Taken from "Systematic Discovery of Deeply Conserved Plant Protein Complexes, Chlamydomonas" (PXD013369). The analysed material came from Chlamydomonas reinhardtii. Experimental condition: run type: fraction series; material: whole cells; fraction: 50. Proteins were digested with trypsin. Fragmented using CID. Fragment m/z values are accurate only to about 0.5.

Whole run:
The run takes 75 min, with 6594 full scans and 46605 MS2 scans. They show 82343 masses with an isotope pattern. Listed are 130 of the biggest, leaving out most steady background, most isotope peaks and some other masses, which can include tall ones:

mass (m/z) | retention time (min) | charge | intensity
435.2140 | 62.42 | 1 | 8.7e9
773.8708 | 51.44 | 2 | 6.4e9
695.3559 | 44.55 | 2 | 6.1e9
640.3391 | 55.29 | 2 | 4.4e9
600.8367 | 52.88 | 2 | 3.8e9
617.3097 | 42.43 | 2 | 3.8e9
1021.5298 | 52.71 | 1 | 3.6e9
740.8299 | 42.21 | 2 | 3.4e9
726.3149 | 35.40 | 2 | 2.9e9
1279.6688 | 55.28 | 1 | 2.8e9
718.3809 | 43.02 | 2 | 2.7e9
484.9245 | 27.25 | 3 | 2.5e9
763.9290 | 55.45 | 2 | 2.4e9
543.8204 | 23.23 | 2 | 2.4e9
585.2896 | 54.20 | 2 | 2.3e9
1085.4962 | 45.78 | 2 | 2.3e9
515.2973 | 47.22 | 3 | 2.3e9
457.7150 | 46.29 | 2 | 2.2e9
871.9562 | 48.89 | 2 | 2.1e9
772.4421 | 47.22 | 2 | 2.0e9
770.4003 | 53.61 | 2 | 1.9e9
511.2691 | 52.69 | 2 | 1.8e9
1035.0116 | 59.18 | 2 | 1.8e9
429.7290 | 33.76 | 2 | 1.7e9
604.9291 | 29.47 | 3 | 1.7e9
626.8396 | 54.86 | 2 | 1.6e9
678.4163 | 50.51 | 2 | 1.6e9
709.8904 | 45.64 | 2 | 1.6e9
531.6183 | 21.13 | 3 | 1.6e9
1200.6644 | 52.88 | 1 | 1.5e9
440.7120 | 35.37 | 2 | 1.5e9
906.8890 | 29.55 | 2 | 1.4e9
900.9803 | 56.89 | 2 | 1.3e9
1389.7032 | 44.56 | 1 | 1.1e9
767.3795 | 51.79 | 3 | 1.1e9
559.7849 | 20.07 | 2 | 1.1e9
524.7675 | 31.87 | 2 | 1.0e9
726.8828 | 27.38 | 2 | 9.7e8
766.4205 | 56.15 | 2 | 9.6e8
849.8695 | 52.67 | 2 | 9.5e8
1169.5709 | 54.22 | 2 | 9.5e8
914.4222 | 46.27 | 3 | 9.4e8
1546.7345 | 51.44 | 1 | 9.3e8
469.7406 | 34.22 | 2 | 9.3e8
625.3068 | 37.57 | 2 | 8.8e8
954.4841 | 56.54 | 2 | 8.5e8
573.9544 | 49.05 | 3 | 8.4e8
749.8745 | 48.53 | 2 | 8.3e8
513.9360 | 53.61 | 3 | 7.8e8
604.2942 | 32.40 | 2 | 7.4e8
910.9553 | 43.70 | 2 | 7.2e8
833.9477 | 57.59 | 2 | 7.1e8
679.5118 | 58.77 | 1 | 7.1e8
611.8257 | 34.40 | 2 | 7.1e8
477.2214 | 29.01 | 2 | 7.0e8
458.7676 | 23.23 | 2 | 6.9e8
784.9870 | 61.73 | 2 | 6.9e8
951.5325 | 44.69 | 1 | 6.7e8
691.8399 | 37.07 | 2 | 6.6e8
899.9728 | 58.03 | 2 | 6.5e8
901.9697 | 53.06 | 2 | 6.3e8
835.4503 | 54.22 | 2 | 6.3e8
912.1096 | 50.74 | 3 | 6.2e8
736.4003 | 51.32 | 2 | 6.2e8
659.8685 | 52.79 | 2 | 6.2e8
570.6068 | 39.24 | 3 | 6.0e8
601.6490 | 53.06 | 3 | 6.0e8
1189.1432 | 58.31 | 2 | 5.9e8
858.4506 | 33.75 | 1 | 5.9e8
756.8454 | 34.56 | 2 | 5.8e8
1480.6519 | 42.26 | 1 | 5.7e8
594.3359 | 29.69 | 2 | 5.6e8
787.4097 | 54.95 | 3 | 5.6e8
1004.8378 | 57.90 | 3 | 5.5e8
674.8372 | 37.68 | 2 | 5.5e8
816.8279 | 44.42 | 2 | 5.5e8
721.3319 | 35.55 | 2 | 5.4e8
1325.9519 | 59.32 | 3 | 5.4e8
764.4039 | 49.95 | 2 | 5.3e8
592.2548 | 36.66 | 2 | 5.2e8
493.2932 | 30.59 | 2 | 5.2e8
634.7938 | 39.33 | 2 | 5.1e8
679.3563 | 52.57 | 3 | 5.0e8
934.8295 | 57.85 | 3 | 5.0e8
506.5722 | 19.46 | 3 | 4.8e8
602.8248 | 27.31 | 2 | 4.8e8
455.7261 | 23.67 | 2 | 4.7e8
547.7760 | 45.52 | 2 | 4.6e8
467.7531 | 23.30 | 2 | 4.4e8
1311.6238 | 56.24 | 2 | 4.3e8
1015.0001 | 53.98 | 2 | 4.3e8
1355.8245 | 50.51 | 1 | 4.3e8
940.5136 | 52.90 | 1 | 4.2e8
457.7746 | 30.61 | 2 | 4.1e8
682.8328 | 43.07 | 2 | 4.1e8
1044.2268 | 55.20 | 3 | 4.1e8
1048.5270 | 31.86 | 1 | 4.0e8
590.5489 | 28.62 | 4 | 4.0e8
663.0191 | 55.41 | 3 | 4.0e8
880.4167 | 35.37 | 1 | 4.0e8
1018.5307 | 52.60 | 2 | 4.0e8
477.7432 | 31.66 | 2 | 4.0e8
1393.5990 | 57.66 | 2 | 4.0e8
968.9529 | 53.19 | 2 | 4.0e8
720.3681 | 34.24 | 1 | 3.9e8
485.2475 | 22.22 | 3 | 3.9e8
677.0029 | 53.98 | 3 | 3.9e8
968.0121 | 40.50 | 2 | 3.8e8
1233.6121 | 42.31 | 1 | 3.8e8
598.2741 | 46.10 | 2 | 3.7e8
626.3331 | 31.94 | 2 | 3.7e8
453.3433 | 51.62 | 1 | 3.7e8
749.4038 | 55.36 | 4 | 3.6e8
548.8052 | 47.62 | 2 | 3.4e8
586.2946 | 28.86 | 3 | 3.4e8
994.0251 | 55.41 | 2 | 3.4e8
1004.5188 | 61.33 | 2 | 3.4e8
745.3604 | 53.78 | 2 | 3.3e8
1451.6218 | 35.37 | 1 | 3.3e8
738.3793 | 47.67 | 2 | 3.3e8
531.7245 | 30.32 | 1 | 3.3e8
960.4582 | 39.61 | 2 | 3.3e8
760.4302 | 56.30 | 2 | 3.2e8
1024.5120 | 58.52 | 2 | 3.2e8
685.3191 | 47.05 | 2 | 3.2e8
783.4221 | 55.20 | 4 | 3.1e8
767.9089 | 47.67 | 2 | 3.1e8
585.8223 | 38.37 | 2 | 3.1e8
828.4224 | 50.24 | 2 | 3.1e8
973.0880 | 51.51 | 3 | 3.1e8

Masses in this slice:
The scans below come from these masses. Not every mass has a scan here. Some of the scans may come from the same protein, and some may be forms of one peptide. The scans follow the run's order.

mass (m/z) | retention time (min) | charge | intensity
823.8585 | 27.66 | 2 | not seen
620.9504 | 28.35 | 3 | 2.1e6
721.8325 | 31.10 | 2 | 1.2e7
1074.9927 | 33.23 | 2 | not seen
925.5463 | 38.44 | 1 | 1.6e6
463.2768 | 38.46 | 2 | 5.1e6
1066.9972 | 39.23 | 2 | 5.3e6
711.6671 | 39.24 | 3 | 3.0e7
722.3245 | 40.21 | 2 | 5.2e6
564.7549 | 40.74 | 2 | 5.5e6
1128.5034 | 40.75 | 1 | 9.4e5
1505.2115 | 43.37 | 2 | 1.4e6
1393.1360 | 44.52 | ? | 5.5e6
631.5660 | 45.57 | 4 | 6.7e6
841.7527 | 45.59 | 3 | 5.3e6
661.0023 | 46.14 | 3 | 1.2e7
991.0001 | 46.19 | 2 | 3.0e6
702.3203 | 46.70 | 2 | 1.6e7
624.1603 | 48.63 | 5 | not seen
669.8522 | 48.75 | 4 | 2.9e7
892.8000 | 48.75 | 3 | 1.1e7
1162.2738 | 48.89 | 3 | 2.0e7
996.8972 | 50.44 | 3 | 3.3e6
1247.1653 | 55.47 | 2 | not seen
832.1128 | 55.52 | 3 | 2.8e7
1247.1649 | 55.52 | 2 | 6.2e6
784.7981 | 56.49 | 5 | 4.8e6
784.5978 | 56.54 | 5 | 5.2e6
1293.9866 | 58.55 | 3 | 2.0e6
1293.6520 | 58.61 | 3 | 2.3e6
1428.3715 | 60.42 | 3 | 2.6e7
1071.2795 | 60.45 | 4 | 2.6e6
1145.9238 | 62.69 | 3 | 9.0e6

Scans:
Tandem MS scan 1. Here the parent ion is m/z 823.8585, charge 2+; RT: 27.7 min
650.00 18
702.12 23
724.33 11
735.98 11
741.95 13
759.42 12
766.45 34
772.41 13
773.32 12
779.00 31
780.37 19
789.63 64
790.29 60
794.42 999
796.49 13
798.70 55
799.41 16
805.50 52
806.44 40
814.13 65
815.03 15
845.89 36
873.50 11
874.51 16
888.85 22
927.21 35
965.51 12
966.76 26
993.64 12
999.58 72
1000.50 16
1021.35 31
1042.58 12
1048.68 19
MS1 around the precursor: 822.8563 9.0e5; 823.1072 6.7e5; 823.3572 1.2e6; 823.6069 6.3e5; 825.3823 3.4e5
Potential peptides: no reliable match

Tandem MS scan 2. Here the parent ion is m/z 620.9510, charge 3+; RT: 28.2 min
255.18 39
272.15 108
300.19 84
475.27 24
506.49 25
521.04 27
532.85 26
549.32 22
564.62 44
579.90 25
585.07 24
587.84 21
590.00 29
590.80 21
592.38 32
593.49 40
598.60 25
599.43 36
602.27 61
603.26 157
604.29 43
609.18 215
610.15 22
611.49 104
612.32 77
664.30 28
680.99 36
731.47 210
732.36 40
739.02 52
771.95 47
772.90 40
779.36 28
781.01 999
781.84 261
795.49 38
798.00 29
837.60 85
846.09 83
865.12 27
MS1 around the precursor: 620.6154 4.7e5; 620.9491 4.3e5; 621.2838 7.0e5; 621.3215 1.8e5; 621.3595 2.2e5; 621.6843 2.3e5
Potential peptides:
1. WIVTSDHGNADDM(ox)VQR with an M+1 precursor | 0.99
Source protein: phosphoglycerate mutase (2,3-diphosphoglycerate-independent) (CHLRE_06g272050v5, A8HVU5)
What each peak is:
* 549.32 = y4
* 664.30 = y5 +D
* 579.90 = y10++
* 680.99 = y12++ +SD
* 731.47 = y13++ +T
* 781.01 = y14++ +V
* 837.60 = y15++ +I
* 300.19 = b2 +WI
* 272.15 = a2

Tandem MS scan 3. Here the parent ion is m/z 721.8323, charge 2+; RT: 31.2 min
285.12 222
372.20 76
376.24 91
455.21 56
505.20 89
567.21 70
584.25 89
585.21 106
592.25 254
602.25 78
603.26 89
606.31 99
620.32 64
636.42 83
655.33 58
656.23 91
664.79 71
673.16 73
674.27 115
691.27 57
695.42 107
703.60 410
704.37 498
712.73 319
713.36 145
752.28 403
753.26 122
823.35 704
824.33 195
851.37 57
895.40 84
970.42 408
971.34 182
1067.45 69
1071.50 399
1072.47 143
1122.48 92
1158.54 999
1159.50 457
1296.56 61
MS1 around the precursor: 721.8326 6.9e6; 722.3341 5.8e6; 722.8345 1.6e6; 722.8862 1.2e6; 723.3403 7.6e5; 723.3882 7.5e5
Potential peptides:
1. NGLSTFAC(cam)SETQK | 0.99
Source protein: phosphoglycerate mutase (2,3-diphosphoglycerate-independent) (CHLRE_06g272050v5, A8HVU5)
What each peak is:
* 376.24 = y3 +TQK
* 505.20 = y4 +E
* 592.25 = y5 +S
* 752.28 = y6 +C(cam)
* 823.35 = y7 +A
* 970.42 = y8 +F
* 1071.50 = y9 +T
* 1158.54 = y10 +S
* 636.42 = y11++ +L
* 664.79 = y12++ +G
* 285.12 = b3 +NGL
* 372.20 = b4 +S
* 620.32 = b6 +TF
* 691.27 = b7 +A
* 851.37 = b8 +C(cam)
* 1067.45 = b10 +SE
* 1296.56 = b12 +TQ
* 455.21 = b5-H2O
* 602.25 = b6-H2O
* 603.26 = b6-NH3
* 674.27 = b7-NH3
* 712.73 = parent-H2O++
* 753.26 = y6 M+1
* 824.33 = y7 M+1
* 971.34 = y8 M+1
* 1072.47 = y9 M+1
* 1159.50 = y10 M+1

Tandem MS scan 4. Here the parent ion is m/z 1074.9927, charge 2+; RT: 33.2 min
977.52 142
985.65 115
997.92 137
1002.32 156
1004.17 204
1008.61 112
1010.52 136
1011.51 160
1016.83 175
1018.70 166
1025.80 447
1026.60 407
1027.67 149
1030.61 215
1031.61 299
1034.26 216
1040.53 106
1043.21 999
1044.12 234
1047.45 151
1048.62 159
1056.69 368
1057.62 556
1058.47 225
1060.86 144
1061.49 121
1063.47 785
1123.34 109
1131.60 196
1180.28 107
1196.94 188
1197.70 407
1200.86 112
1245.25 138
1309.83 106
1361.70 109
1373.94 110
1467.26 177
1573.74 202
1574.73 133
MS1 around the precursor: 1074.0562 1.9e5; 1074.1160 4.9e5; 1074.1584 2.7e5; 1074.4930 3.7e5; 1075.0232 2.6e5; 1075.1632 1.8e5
Potential peptides:
1. INYANPDM(ox)VGHTGDMAATVR | 0.75
2. INYANPDMVGHTGDM(ox)AATVR | 0.15
Source protein: phosphoglycerate mutase (2,3-diphosphoglycerate-independent) (CHLRE_06g272050v5, A8HVU5)
What each peak is under the best match:
* 1361.70 = y13
* 1573.74 = y15 +PD
* 1018.70 = y19++
* 1034.26 = b9
* 1574.73 = y15 M+1

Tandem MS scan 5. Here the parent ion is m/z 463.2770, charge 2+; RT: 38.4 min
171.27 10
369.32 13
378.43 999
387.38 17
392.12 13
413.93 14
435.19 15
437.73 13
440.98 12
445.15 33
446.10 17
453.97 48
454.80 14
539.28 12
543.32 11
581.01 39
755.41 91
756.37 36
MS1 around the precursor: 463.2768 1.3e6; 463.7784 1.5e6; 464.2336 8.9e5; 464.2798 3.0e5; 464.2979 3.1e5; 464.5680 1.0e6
Potential peptides:
1. GLPDGVVLR | 0.98
Source protein: phosphoglycerate mutase (2,3-diphosphoglycerate-independent) (CHLRE_06g272050v5, A8HVU5)
What each peak is:
* 755.41 = y7
* 378.43 = y7++
* 539.28 = b6
* 756.37 = y7 M+1

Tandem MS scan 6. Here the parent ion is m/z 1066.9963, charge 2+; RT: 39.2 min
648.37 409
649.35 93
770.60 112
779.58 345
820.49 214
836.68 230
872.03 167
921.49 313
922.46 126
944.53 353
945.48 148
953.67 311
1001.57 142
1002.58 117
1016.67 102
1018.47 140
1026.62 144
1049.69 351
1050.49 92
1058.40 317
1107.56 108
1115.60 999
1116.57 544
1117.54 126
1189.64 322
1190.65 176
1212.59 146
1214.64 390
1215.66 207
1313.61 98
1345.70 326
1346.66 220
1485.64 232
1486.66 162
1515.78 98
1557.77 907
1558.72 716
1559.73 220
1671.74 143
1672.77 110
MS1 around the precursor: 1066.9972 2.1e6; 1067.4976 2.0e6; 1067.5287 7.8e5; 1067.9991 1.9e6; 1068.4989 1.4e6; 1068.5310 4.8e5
Potential peptides:
1. INYANPDMVGHTGDMAATVR | 0.99
Source protein: phosphoglycerate mutase (2,3-diphosphoglycerate-independent) (CHLRE_06g272050v5, A8HVU5)
What each peak is:
* 648.37 = y6
* 820.49 = y8 +GD
* 921.49 = y9 +T
* 1115.60 = y11 +GH
* 1214.64 = y12 +V
* 1345.70 = y13 +M
* 1557.77 = y15 +PD
* 779.58 = y15++
* 1671.74 = y16 +N
* 836.68 = y16++
* 872.03 = y17++ +A
* 953.67 = y18++ +Y
* 1018.47 = b9
* 1212.59 = b11 +GH
* 1313.61 = b12 +T
* 1485.64 = b14 +GD
* 1001.57 = b9-NH3 or y19-H2O++
* 649.35 = y6 M+1
* 922.46 = y9 M+1
* 1116.57 = y11 M+1
* 1215.66 = y12 M+1
* 1346.66 = y13 M+1
* 1486.66 = b14 M+1
* 1558.72 = y15 M+1
* 1672.77 = y16 M+1

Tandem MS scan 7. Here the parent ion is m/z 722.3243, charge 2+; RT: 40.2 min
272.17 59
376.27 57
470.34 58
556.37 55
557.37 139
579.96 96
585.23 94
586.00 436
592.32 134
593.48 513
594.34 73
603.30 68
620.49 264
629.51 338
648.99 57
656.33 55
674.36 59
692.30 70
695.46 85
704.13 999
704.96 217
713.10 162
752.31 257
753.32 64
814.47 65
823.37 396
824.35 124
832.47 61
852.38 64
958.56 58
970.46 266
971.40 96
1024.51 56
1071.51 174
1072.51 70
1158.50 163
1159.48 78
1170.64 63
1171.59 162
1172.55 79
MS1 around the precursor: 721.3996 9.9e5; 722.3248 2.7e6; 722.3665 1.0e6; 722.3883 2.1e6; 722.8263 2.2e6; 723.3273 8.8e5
Against scan 3, this peptide measures about 0.98 Da heavier. Recurring here: scan 3's y3, y5, y6, y7, y8, y9 and y10.
Potential peptides:
1. N(deam)GLSTFAC(cam)SETQK | 0.95
Source protein: phosphoglycerate mutase (2,3-diphosphoglycerate-independent) (CHLRE_06g272050v5, A8HVU5)
What each peak is:
* 376.27 = y3 +TQK
* 592.32 = y5 +SE
* 752.31 = y6 +C(cam)
* 823.37 = y7 +A
* 970.46 = y8 +F
* 1071.51 = y9 +T
* 1158.50 = y10 +S
* 579.96 = y10++
* 692.30 = b7
* 852.38 = b8 +C(cam)
* 603.30 = b6-H2O
* 674.36 = b7-H2O
* 713.10 = parent-H2O++
* 753.32 = y6 M+1
* 824.35 = y7 M+1
* 971.40 = y8 M+1
* 1072.51 = y9 M+1
* 1159.48 = y10 M+1

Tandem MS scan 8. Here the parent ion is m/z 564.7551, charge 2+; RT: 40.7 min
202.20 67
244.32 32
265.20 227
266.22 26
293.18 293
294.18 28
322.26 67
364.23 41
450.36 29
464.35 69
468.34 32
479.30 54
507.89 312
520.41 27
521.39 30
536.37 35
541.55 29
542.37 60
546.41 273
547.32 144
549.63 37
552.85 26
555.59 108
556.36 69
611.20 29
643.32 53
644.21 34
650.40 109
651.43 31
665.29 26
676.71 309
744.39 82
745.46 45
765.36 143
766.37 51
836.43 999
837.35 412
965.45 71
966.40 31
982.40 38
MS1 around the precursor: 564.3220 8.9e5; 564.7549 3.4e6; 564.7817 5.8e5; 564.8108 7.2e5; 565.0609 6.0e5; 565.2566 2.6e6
Potential peptides:
1. YEADWSMVK | 0.99
Source protein: phosphoglycerate mutase (2,3-diphosphoglycerate-independent) (CHLRE_06g272050v5, A8HVU5)
What each peak is:
* 464.35 = y4
* 650.40 = y5 +W
* 765.36 = y6 +D
* 836.43 = y7 +A
* 293.18 = b2 +YE
* 364.23 = b3 +A
* 479.30 = b4 +D
* 665.29 = b5 +W
* 982.40 = b8 +SMV
* 265.20 = a2
* 555.59 = parent-H2O++
* 651.43 = y5 M+1
* 766.37 = y6 M+1
* 837.35 = y7 M+1

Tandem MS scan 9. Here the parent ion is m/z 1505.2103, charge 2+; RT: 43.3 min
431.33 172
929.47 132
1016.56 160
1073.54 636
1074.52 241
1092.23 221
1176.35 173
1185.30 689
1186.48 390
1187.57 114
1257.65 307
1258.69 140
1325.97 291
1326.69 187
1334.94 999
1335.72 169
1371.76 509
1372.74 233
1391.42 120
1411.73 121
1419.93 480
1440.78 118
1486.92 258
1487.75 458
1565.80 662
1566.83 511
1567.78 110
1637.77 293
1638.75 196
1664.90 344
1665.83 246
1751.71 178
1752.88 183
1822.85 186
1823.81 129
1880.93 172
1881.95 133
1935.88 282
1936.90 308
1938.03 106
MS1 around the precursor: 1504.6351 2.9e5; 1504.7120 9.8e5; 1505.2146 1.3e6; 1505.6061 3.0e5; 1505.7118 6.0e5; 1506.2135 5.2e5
Potential peptides:
1. AVGLPSDADMGNSEVGHNALGSGQVVDQGAR with an M+1 precursor | 0.98
Source protein: phosphoglycerate mutase (2,3-diphosphoglycerate-independent) (CHLRE_06g272050v5, A8HVU5)
What each peak is:
* 431.33 = y4
* 929.47 = y9
* 1016.56 = y10 +S
* 1073.54 = y11 +G
* 1257.65 = y13 +AL
* 1371.76 = y14 +N
* 1565.80 = y16 +GH
* 1664.90 = y17 +V
* 1880.93 = y19 +SE
* 1092.23 = y22++ +MGN
* 1185.30 = y24++ +AD
* 1334.94 = y27++ +PSD
* 1391.42 = y28++ +L
* 1419.93 = y29++ +G
* 1637.77 = b17
* 1751.71 = b18 +N
* 1822.85 = b19 +A
* 1935.88 = b20 +L
* 1326.69 = b14-H2O
* 1074.52 = y11 M+1
* 1258.69 = y13 M+1
* 1372.74 = y14 M+1
* 1566.83 = y16 M+1
* 1638.75 = b17 M+1
* 1665.83 = y17 M+1
* 1752.88 = b18 M+1
* 1823.81 = b19 M+1
* 1881.95 = y19 M+1
* 1936.90 = b20 M+1

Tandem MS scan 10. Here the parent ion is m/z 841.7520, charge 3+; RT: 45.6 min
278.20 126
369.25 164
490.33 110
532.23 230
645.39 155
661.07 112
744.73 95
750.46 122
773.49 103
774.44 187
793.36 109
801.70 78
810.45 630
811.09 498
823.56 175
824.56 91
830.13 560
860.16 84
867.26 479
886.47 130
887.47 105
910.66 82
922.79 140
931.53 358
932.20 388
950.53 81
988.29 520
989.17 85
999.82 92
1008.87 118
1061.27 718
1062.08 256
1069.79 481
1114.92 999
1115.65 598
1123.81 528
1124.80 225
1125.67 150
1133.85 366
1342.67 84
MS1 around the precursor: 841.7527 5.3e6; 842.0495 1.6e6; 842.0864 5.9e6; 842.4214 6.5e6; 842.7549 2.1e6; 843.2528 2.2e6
Potential peptides:
1. QEQYLEIPSDKIEFNKAPDMK | 0.99
Source protein: phosphoglycerate mutase (2,3-diphosphoglycerate-independent) (CHLRE_06g272050v5, A8HVU5)
What each peak is:
* 278.20 = y2 +MK
* 490.33 = y4 +PD
* 950.53 = y8
* 661.07 = y11++ +KIE
* 810.45 = y14++ +PSD
* 867.26 = y15++ +I
* 931.53 = y16++ +E
* 988.29 = y17++ +L
* 1069.79 = y18++ +Y
* 1133.85 = y19++ +Q
* 1123.81 = b19++
* 801.70 = y14-H2O++
* 369.25 = b3-NH3
* 532.23 = b4-NH3
* 645.39 = b5-NH3
* 773.49 = b6-H2O
* 774.44 = b6-NH3
* 886.47 = b7-H2O
* 793.36 = b20+++ or y20-H2O+++
* 1008.87 = b17-H2O++ or b17-NH3++

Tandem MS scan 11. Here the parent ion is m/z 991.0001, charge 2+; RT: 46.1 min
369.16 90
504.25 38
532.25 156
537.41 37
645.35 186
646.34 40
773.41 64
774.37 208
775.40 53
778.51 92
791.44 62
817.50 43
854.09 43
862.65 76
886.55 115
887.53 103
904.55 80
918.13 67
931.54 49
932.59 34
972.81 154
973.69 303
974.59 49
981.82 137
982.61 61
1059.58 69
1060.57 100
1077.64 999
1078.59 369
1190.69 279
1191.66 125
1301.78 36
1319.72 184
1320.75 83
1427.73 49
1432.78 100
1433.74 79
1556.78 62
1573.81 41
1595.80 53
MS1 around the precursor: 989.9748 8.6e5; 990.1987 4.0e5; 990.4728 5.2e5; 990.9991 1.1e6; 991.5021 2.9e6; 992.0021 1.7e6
Potential peptides:
1. QEQYLEIPSDKIEFNK | 0.99
Source protein: phosphoglycerate mutase (2,3-diphosphoglycerate-independent) (CHLRE_06g272050v5, A8HVU5)
What each peak is:
* 537.41 = y4
* 778.51 = y6 +KI
* 1077.64 = y9 +PSD
* 1190.69 = y10 +I
* 1319.72 = y11 +E
* 1432.78 = y12 +L
* 1595.80 = y13 +Y
* 862.65 = y14++ +Q
* 791.44 = b6
* 904.55 = b7 +I
* 1573.81 = b13
* 1059.58 = y9-H2O
* 1301.78 = y11-H2O
* 369.16 = b3-NH3
* 532.25 = b4-NH3
* 645.35 = b5-NH3
* 773.41 = b6-H2O
* 774.37 = b6-NH3
* 886.55 = b7-H2O
* 1427.73 = b12-NH3
* 1556.78 = b13-NH3
* 1060.57 = y9-NH3 or a9
* 981.82 = parent-H2O++
* 646.34 = b5-NH3 M+1
* 775.40 = b6-NH3 M+1
* 1078.59 = y9 M+1
* 1191.66 = y10 M+1
* 1320.75 = y11 M+1
* 1433.74 = y12 M+1

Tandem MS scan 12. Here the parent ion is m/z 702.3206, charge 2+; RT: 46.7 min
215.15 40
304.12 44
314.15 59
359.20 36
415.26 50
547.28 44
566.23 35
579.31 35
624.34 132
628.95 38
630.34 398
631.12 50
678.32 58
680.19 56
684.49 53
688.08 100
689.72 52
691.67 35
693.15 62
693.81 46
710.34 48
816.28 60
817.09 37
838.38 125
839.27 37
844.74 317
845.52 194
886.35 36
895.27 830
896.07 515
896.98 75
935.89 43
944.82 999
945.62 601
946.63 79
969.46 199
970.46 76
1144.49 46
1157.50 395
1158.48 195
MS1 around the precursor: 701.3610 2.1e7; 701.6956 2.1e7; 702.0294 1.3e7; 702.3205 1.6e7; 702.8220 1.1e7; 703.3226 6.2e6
Potential peptides:
1. FVGMMQYDGDLK | 0.90
Source protein: phosphoglycerate mutase (2,3-diphosphoglycerate-independent) (CHLRE_06g272050v5, A8HVU5)
What each peak is:
* 547.28 = y5
* 710.34 = y6 +Y
* 838.38 = y7 +Q
* 969.46 = y8 +M
* 1157.50 = y10 +GM
* 579.31 = y10++
* 628.95 = y11++ +V
* 304.12 = b3 +FVG
* 566.23 = b5 +MM
* 1144.49 = b10
* 415.26 = y4-NH3
* 970.46 = y8 M+1
* 1158.48 = y10 M+1

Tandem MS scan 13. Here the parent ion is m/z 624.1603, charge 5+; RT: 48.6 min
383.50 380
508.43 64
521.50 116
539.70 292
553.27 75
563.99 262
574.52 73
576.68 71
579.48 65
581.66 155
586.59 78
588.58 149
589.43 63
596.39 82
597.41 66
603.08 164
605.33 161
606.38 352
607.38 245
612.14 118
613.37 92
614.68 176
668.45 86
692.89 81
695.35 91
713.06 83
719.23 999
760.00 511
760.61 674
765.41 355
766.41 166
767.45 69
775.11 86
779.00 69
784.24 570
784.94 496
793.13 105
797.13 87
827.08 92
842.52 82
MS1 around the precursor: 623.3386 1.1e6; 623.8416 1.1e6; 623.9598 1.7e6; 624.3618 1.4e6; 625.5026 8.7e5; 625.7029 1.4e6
Potential peptides: no peptide assigned

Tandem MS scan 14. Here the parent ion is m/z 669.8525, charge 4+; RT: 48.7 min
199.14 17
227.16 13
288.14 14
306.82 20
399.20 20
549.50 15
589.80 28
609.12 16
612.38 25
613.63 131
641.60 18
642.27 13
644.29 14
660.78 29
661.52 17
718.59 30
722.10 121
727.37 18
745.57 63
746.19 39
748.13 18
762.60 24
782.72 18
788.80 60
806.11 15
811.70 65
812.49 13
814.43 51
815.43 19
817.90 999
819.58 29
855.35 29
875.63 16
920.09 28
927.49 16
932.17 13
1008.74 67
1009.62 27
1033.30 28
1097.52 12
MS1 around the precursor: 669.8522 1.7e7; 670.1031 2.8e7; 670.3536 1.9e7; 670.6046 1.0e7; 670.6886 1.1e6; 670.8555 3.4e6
Potential peptides:
1. LISEAFPSHTVHFIGLLSDGGVHSR | 0.99
Source protein: phosphoglycerate mutase (2,3-diphosphoglycerate-independent) (CHLRE_06g272050v5, A8HVU5)
What each peak is:
* 612.38 = y6
* 306.82 = y6++
* 814.43 = y8 +SD
* 1008.74 = y19++
* 722.10 = y20+++ +F
* 745.57 = y21+++ +A
* 817.90 = y23+++ +SE
* 855.35 = y24+++ +I
* 1033.30 = b19++
* 815.43 = y8 M+1

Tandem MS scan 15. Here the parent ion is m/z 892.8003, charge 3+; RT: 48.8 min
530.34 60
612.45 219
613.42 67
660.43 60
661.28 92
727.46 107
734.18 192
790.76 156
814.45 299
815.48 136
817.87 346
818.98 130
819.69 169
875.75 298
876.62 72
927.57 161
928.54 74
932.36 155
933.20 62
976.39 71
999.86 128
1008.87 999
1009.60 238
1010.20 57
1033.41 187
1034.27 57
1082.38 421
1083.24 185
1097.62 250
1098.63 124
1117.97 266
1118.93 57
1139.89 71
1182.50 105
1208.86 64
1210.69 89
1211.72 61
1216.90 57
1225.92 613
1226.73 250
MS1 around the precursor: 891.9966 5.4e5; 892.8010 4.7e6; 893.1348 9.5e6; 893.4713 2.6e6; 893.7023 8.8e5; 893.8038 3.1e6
The same neutral mass as scan 14, in a different charge state and at about the same time. Recurring here: that scan's b19++, y6, y8, y19++ and y23+++.
Potential peptides:
1. LISEAFPSHTVHFIGLLSDGGVHSR | 0.99
Source protein: phosphoglycerate mutase (2,3-diphosphoglycerate-independent) (CHLRE_06g272050v5, A8HVU5)
What each peak is:
* 612.45 = y6
* 727.46 = y7 +D
* 814.45 = y8 +S
* 927.57 = y9 +L
* 1097.62 = y11 +GL
* 1210.69 = y12 +I
* 1008.87 = y19++
* 1082.38 = y20++ +F
* 1117.97 = y21++ +A
* 1225.92 = y23++ +SE
* 817.87 = y23+++
* 661.28 = b6
* 660.43 = b12++
* 734.18 = b13++ +F
* 790.76 = b14++ +I
* 875.75 = b16++ +GL
* 932.36 = b17++ +L
* 1033.41 = b19++ +SD
* 1139.89 = b22++ +GGV
* 1216.90 = y23-H2O++
* 1182.50 = y22++ or b11
* 613.42 = y6 M+1
* 815.48 = y8 M+1
* 928.54 = y9 M+1
* 1098.63 = y11 M+1
* 1211.72 = y12 M+1

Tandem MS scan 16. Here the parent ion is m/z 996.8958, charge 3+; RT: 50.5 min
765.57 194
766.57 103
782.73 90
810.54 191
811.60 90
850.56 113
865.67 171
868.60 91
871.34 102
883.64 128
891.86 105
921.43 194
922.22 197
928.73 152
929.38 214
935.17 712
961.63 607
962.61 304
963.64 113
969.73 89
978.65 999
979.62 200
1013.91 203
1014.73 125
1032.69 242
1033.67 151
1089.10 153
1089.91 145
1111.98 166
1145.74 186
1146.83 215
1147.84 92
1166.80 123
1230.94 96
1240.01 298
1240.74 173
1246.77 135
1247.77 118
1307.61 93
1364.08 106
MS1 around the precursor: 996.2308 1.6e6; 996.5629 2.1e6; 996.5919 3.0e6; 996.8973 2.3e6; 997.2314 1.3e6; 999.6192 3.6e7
Potential peptides:
1. GKPLLGEDGKPLPLTSHTLAPVPFFIGGK with an M+2 precursor | 0.90
Source protein: phosphoglycerate mutase (2,3-diphosphoglycerate-independent) (CHLRE_06g272050v5, A8HVU5)
What each peak is:
* 765.57 = y7
* 961.63 = y9 +PV
* 1032.69 = y10 +A
* 1145.74 = y11 +L
* 1246.77 = y12 +T
* 891.86 = y17++
* 1146.83 = y22++
* 1240.01 = y24++ +GE
* 810.54 = b8
* 871.34 = b17++
* 1013.91 = b20++ +TLA
* 1111.98 = b22++ +PV
* 1307.61 = b25++ +PFF
* 1364.08 = b26++ +I
* 766.57 = y7 M+1
* 811.60 = b8 M+1
* 962.61 = y9 M+1
* 1033.67 = y10 M+1
* 1247.77 = y12 M+1

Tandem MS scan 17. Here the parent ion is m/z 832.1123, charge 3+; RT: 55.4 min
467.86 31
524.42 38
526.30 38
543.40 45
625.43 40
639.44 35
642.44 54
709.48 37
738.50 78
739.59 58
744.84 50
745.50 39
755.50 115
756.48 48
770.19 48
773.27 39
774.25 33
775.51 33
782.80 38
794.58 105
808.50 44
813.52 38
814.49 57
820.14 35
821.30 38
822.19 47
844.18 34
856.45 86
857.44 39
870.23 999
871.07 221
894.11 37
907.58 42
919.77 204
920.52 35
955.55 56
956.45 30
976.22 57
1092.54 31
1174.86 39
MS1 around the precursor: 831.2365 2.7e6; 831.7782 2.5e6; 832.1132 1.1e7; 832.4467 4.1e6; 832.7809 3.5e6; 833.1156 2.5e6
Potential peptides:
1. LPANFLVPPPLIEHVSGEYLC(cam)K with an M+1 precursor | 0.85
Source protein: phosphoglycerate mutase (2,3-diphosphoglycerate-independent) (CHLRE_06g272050v5, A8HVU5)
What each peak is:
* 856.45 = y7
* 955.55 = y8 +V
* 1092.54 = y9 +H
* 870.23 = y15++
* 919.77 = y16++ +V
* 976.22 = y17++ +L
* 794.58 = y21+++
* 543.40 = b5
* 755.50 = b7 +LV
* 770.19 = b14++
* 526.30 = b5-NH3
* 639.44 = b6-NH3
* 756.48 = b7 M+1
* 857.44 = y7 M+1
* 956.45 = y8 M+1

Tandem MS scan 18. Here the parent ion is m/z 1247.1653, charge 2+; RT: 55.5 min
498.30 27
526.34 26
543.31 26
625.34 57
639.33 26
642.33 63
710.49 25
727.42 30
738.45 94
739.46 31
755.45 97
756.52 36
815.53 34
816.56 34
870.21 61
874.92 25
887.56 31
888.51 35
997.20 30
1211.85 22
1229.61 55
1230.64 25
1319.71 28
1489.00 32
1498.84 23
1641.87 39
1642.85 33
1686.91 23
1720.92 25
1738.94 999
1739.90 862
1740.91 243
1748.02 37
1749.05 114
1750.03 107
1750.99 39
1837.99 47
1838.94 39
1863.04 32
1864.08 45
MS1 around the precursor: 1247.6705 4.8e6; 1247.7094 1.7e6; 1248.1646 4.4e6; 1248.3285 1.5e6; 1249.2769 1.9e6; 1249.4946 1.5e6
Potential peptides:
1. LPANFLVPPPLIEHVSGEYLC(cam)K | 0.60
Source protein: phosphoglycerate mutase (2,3-diphosphoglycerate-independent) (CHLRE_06g272050v5, A8HVU5), if the peptide is right
What each peak is:
* 1641.87 = y14
* 1738.94 = y15 +P
* 870.21 = y15++
* 1837.99 = y16 +V
* 543.31 = b5
* 755.45 = b7 +LV
* 1720.92 = y15-H2O
* 526.34 = b5-NH3
* 639.33 = b6-NH3
* 738.45 = b7-NH3
* 727.42 = a7
* 739.46 = b7-NH3 M+1
* 756.52 = b7 M+1
* 1642.85 = y14 M+1
* 1739.90 = y15 M+1
* 1838.94 = y16 M+1

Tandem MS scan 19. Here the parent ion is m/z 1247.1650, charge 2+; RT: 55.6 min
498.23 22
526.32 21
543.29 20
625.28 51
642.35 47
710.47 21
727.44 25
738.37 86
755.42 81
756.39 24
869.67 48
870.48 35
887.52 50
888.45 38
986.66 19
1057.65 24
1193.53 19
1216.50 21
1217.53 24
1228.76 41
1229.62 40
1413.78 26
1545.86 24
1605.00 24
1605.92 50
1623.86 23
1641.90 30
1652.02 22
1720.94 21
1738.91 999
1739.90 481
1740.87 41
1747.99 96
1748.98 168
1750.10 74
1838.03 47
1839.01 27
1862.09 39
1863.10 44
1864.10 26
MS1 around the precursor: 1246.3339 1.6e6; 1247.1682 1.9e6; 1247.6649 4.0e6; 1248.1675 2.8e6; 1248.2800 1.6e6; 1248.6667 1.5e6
Potential peptides:
1. LPANFLVPPPLIEHVSGEYLC(cam)K | 0.60
Source protein: phosphoglycerate mutase (2,3-diphosphoglycerate-independent) (CHLRE_06g272050v5, A8HVU5), if the peptide is right
What each peak is:
* 1641.90 = y14
* 1738.91 = y15 +P
* 1838.03 = y16 +V
* 543.29 = b5
* 755.42 = b7 +LV
* 1623.86 = y14-H2O
* 1720.94 = y15-H2O
* 526.32 = b5-NH3
* 738.37 = b7-NH3
* 727.44 = a7
* 756.39 = b7 M+1
* 1739.90 = y15 M+1
* 1839.01 = y16 M+1

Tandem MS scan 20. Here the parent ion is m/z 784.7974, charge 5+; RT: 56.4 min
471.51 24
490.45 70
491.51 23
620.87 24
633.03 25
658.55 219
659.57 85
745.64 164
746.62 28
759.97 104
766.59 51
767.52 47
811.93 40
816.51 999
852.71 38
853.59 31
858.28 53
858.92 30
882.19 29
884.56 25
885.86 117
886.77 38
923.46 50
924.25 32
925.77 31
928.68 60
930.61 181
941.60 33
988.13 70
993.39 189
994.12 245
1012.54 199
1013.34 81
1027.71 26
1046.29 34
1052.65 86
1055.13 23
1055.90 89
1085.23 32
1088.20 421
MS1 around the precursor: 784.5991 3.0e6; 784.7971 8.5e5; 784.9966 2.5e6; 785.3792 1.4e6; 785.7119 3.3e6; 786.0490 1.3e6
Potential peptides:
1. AHPAIPAPEGPLLVC(cam)ILDGFGENEYKDEFNAVHVAK with an M+2 precursor | 0.85
Source protein: phosphoglycerate mutase (2,3-diphosphoglycerate-independent) (CHLRE_06g272050v5, A8HVU5)
What each peak is:
* 925.77 = y16++
* 1027.71 = y18++ +GF
* 1085.23 = y19++ +D
* 993.39 = y26+++
* 1012.54 = y27+++ +G
* 490.45 = b5
* 658.55 = b7 +PA
* 884.56 = b9 +PE
* 941.60 = b10 +G
* 471.51 = b10++
* 633.03 = b13++ +PLL
* 930.61 = b26+++
* 885.86 = y23+++ or y8
* 491.51 = b5 M+1
* 659.57 = b7 M+1

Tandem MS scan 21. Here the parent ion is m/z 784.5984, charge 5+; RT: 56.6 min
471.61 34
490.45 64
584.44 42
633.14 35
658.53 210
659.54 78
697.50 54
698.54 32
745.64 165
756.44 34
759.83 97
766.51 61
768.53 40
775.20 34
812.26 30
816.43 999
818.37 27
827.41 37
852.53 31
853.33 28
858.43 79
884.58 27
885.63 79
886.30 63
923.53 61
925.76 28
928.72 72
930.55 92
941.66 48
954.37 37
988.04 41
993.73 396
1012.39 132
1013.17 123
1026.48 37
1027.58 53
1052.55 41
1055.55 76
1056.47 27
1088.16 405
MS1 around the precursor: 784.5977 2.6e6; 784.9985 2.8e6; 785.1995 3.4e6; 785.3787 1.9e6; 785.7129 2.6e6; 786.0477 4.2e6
Potential peptides:
1. AHPAIPAPEGPLLVC(cam)ILDGFGENEYKDEFNAVHVAK with an M+1 precursor | 0.90
Source protein: phosphoglycerate mutase (2,3-diphosphoglycerate-independent) (CHLRE_06g272050v5, A8HVU5)
What each peak is:
* 885.63 = y8
* 1027.58 = y18++
* 490.45 = b5
* 658.53 = b7 +PA
* 884.58 = b9 +PE
* 941.66 = b10 +G
* 930.55 = b26+++
* 659.54 = b7 M+1

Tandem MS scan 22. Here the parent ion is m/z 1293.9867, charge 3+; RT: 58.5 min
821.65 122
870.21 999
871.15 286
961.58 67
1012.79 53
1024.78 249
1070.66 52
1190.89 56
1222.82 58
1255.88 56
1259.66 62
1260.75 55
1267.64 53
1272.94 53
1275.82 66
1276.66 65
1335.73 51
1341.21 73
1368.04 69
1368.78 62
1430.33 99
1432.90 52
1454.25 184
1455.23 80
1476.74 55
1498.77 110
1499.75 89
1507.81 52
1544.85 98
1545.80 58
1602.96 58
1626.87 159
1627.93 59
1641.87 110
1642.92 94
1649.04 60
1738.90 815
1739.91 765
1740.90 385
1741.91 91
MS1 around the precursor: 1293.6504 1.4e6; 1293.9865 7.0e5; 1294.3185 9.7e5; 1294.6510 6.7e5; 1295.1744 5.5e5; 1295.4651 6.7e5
Potential peptides:
1. FVGMMQYDGDLKLPANFLVPPPLIEHVSGEYLC(cam)K with an M+2 precursor | 0.55
Source protein: phosphoglycerate mutase (2,3-diphosphoglycerate-independent) (CHLRE_06g272050v5, A8HVU5), if the peptide is right
What each peak is:
* 1544.85 = y13
* 1641.87 = y14 +P
* 821.65 = y14++
* 1738.90 = y15 +P
* 870.21 = y15++
* 1190.89 = y21++
* 1368.04 = y24++ +LKL
* 1454.25 = y26++ +GD
* 1498.77 = b13
* 1070.66 = b19++
* 1272.94 = b23++
* 1368.78 = b12-NH3
* 1499.75 = b13 M+1
* 1545.80 = y13 M+1
* 1642.92 = y14 M+1
* 1739.91 = y15 M+1

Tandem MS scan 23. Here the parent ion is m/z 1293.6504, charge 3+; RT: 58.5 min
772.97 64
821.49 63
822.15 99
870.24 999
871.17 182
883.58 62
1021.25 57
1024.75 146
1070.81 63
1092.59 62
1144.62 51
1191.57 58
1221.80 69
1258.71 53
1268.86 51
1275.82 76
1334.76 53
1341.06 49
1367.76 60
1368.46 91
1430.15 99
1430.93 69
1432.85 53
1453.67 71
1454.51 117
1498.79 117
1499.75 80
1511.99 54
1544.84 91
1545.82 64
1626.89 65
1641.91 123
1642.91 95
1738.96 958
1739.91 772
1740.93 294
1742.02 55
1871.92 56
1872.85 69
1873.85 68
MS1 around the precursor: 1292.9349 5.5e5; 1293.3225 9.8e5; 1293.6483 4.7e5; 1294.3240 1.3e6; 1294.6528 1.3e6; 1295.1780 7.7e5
Potential peptides:
1. FVGMMQYDGDLKLPANFLVPPPLIEHVSGEYLC(cam)K with an M+1 precursor | 0.85
Source protein: phosphoglycerate mutase (2,3-diphosphoglycerate-independent) (CHLRE_06g272050v5, A8HVU5)
What each peak is:
* 1092.59 = y9
* 1334.76 = y11 +IE
* 1544.84 = y13 +PL
* 772.97 = y13++
* 1641.91 = y14 +P
* 821.49 = y14++
* 1738.96 = y15 +P
* 870.24 = y15++
* 1144.62 = b10
* 1498.79 = b13 +LKL
* 1021.25 = b18++
* 1070.81 = b19++ +V
* 1499.75 = b13 M+1
* 1545.82 = y13 M+1
* 1642.91 = y14 M+1
* 1739.91 = y15 M+1

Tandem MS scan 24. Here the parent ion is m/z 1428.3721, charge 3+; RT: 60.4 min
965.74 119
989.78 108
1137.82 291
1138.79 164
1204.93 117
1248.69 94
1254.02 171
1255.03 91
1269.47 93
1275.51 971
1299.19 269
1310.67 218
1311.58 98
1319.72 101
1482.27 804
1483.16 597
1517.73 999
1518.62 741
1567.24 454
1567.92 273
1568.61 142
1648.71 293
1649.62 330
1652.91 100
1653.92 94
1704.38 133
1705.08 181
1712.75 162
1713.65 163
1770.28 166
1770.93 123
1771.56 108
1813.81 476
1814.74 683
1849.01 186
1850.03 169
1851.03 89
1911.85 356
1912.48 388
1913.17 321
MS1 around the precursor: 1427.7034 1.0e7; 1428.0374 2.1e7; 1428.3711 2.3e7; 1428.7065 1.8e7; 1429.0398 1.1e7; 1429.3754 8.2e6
Potential peptides:
1. GSEDAPVSDQYVAPFVIVDEADKPVGTIEDGDAVVLFN(deam)FR with an M+1 precursor | 0.90
Source protein: phosphoglycerate mutase (2,3-diphosphoglycerate-independent) (CHLRE_06g272050v5, A8HVU5)
What each peak is:
* 989.78 = y18++
* 1204.93 = y22++
* 1310.67 = y24++ +IV
* 1482.27 = y27++ +PFV
* 1517.73 = y28++ +A
* 1567.24 = y29++ +V
* 1813.81 = y33++
* 1911.85 = y35++ +PV
* 1248.69 = b12
* 1319.72 = b13 +A
* 1254.02 = y11 or y23++

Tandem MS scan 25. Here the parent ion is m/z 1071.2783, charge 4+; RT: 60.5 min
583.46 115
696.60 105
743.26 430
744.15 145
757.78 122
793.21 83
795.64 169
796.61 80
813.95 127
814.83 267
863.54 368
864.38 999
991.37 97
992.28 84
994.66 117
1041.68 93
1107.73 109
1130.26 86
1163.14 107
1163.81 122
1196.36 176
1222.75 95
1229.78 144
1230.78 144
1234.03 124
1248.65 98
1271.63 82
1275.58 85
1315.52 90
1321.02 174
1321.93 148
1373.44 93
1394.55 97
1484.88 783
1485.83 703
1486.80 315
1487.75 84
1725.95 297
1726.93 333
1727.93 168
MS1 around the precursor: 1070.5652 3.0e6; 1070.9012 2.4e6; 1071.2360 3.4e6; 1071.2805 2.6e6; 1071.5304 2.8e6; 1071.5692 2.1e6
Potential peptides:
1. GSEDAPVSDQYVAPFVIVDEADKPVGTIEDGDAVVLFNFR with an M+1 precursor | 0.60
Source protein: phosphoglycerate mutase (2,3-diphosphoglycerate-independent) (CHLRE_06g272050v5, A8HVU5), if the peptide is right
What each peak is:
* 583.46 = y4
* 696.60 = y5 +L
* 795.64 = y6 +V
* 743.26 = b8
* 1248.65 = b12
* 1315.52 = b25++
* 1394.55 = b27++ +GT
* 744.15 = b8 M+1
* 796.61 = y6 M+1

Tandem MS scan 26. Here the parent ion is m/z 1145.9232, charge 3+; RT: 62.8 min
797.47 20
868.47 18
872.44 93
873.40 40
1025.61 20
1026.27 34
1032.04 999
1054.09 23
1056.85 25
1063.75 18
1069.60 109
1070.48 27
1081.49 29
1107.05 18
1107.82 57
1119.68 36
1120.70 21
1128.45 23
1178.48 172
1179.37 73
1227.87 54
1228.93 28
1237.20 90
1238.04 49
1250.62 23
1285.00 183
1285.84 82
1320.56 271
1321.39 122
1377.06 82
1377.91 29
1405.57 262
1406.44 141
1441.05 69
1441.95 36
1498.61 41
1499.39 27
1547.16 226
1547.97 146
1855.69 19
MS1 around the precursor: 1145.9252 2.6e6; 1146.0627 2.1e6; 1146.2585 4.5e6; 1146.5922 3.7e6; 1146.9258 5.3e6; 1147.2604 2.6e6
Potential peptides:
1. DDLPDAGLANVAATTFNLLGFEAPGIYKPSMVK | 0.90
Source protein: phosphoglycerate mutase (2,3-diphosphoglycerate-independent) (CHLRE_06g272050v5, A8HVU5)
What each peak is:
* 1119.68 = y10
* 1056.85 = y19++
* 1178.48 = y22++ +AAT
* 1227.87 = y23++ +V
* 1285.00 = y24++ +N
* 1320.56 = y25++ +A
* 1377.06 = y26++ +L
* 1405.57 = y27++ +G
* 1441.05 = y28++ +A
* 1498.61 = y29++ +D
* 1547.16 = y30++ +P
* 1032.04 = y30+++
* 1069.60 = y31+++ +L
* 797.47 = b8
* 868.47 = b9 +A
* 1081.49 = b11 +NV
* 1120.70 = y10 M+1

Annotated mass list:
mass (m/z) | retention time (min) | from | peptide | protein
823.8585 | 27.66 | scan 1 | unknown | -
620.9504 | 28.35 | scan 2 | WIVTSDHGNADDM(ox)VQR with an M+1 precursor | phosphoglycerate mutase (2,3-diphosphoglycerate-independent) (A8HVU5)
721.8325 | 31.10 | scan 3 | NGLSTFAC(cam)SETQK | phosphoglycerate mutase (2,3-diphosphoglycerate-independent) (A8HVU5)
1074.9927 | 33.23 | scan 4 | INYANPDM(ox)VGHTGDMAATVR (site uncertain) | phosphoglycerate mutase (2,3-diphosphoglycerate-independent) (A8HVU5)
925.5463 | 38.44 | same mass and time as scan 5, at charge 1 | GLPDGVVLR | phosphoglycerate mutase (2,3-diphosphoglycerate-independent) (A8HVU5)
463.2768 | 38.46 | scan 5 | GLPDGVVLR | phosphoglycerate mutase (2,3-diphosphoglycerate-independent) (A8HVU5)
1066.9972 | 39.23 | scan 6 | INYANPDMVGHTGDMAATVR | phosphoglycerate mutase (2,3-diphosphoglycerate-independent) (A8HVU5)
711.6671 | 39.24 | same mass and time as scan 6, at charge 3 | INYANPDMVGHTGDMAATVR | phosphoglycerate mutase (2,3-diphosphoglycerate-independent) (A8HVU5)
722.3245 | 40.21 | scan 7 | N(deam)GLSTFAC(cam)SETQK | phosphoglycerate mutase (2,3-diphosphoglycerate-independent) (A8HVU5)
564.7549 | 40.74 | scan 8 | YEADWSMVK | phosphoglycerate mutase (2,3-diphosphoglycerate-independent) (A8HVU5)
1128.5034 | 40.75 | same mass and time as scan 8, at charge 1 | YEADWSMVK | phosphoglycerate mutase (2,3-diphosphoglycerate-independent) (A8HVU5)
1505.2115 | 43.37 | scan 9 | AVGLPSDADMGNSEVGHNALGSGQVVDQGAR with an M+1 precursor | phosphoglycerate mutase (2,3-diphosphoglycerate-independent) (A8HVU5)
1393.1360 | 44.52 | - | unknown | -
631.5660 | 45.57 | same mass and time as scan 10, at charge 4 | QEQYLEIPSDKIEFNKAPDMK | phosphoglycerate mutase (2,3-diphosphoglycerate-independent) (A8HVU5)
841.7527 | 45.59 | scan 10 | QEQYLEIPSDKIEFNKAPDMK | phosphoglycerate mutase (2,3-diphosphoglycerate-independent) (A8HVU5)
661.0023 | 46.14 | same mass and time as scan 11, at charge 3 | QEQYLEIPSDKIEFNK | phosphoglycerate mutase (2,3-diphosphoglycerate-independent) (A8HVU5)
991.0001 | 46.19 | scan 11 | QEQYLEIPSDKIEFNK | phosphoglycerate mutase (2,3-diphosphoglycerate-independent) (A8HVU5)
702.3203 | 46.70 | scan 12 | FVGMMQYDGDLK | phosphoglycerate mutase (2,3-diphosphoglycerate-independent) (A8HVU5)
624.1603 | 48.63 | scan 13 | unknown | -
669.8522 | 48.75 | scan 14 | LISEAFPSHTVHFIGLLSDGGVHSR | phosphoglycerate mutase (2,3-diphosphoglycerate-independent) (A8HVU5)
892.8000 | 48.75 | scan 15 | LISEAFPSHTVHFIGLLSDGGVHSR | phosphoglycerate mutase (2,3-diphosphoglycerate-independent) (A8HVU5)
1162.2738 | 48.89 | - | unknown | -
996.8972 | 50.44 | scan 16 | GKPLLGEDGKPLPLTSHTLAPVPFFIGGK with an M+2 precursor | phosphoglycerate mutase (2,3-diphosphoglycerate-independent) (A8HVU5)
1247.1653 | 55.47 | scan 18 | LPANFLVPPPLIEHVSGEYLC(cam)K (uncertain) | phosphoglycerate mutase (2,3-diphosphoglycerate-independent) (A8HVU5), if the peptide is right
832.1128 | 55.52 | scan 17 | LPANFLVPPPLIEHVSGEYLC(cam)K with an M+1 precursor | phosphoglycerate mutase (2,3-diphosphoglycerate-independent) (A8HVU5)
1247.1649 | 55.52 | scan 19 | LPANFLVPPPLIEHVSGEYLC(cam)K (uncertain) | phosphoglycerate mutase (2,3-diphosphoglycerate-independent) (A8HVU5), if the peptide is right
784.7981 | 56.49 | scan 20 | AHPAIPAPEGPLLVC(cam)ILDGFGENEYKDEFNAVHVAK with an M+2 precursor | phosphoglycerate mutase (2,3-diphosphoglycerate-independent) (A8HVU5)
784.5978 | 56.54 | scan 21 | AHPAIPAPEGPLLVC(cam)ILDGFGENEYKDEFNAVHVAK with an M+1 precursor | phosphoglycerate mutase (2,3-diphosphoglycerate-independent) (A8HVU5)
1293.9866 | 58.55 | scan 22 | FVGMMQYDGDLKLPANFLVPPPLIEHVSGEYLC(cam)K with an M+2 precursor (uncertain) | phosphoglycerate mutase (2,3-diphosphoglycerate-independent) (A8HVU5), if the peptide is right
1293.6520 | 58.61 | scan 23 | FVGMMQYDGDLKLPANFLVPPPLIEHVSGEYLC(cam)K with an M+1 precursor | phosphoglycerate mutase (2,3-diphosphoglycerate-independent) (A8HVU5)
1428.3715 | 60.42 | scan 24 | GSEDAPVSDQYVAPFVIVDEADKPVGTIEDGDAVVLFN(deam)FR with an M+1 precursor | phosphoglycerate mutase (2,3-diphosphoglycerate-independent) (A8HVU5)
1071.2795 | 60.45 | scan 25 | GSEDAPVSDQYVAPFVIVDEADKPVGTIEDGDAVVLFNFR with an M+1 precursor (uncertain) | phosphoglycerate mutase (2,3-diphosphoglycerate-independent) (A8HVU5), if the peptide is right
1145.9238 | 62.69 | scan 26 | DDLPDAGLANVAATTFNLLGFEAPGIYKPSMVK | phosphoglycerate mutase (2,3-diphosphoglycerate-independent) (A8HVU5)

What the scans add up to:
- Scans 2, 3, 4, 5, 6, 7, 8, 9, 10, 11, 12, 14, 15, 16, 17, 20, 21, 23, 24 and 26: 16 peptides of phosphoglycerate mutase (2,3-diphosphoglycerate-independent) (CHLRE_06g272050v5, A8HVU5). These scans cover residues 78-113, 136-166, 185-209, 281-289, 316-355, 386-432, 452-472, 494-513, 536-551 and 555-625 of its 626 residues. Scans 18, 19, 22 and 25 may belong here too.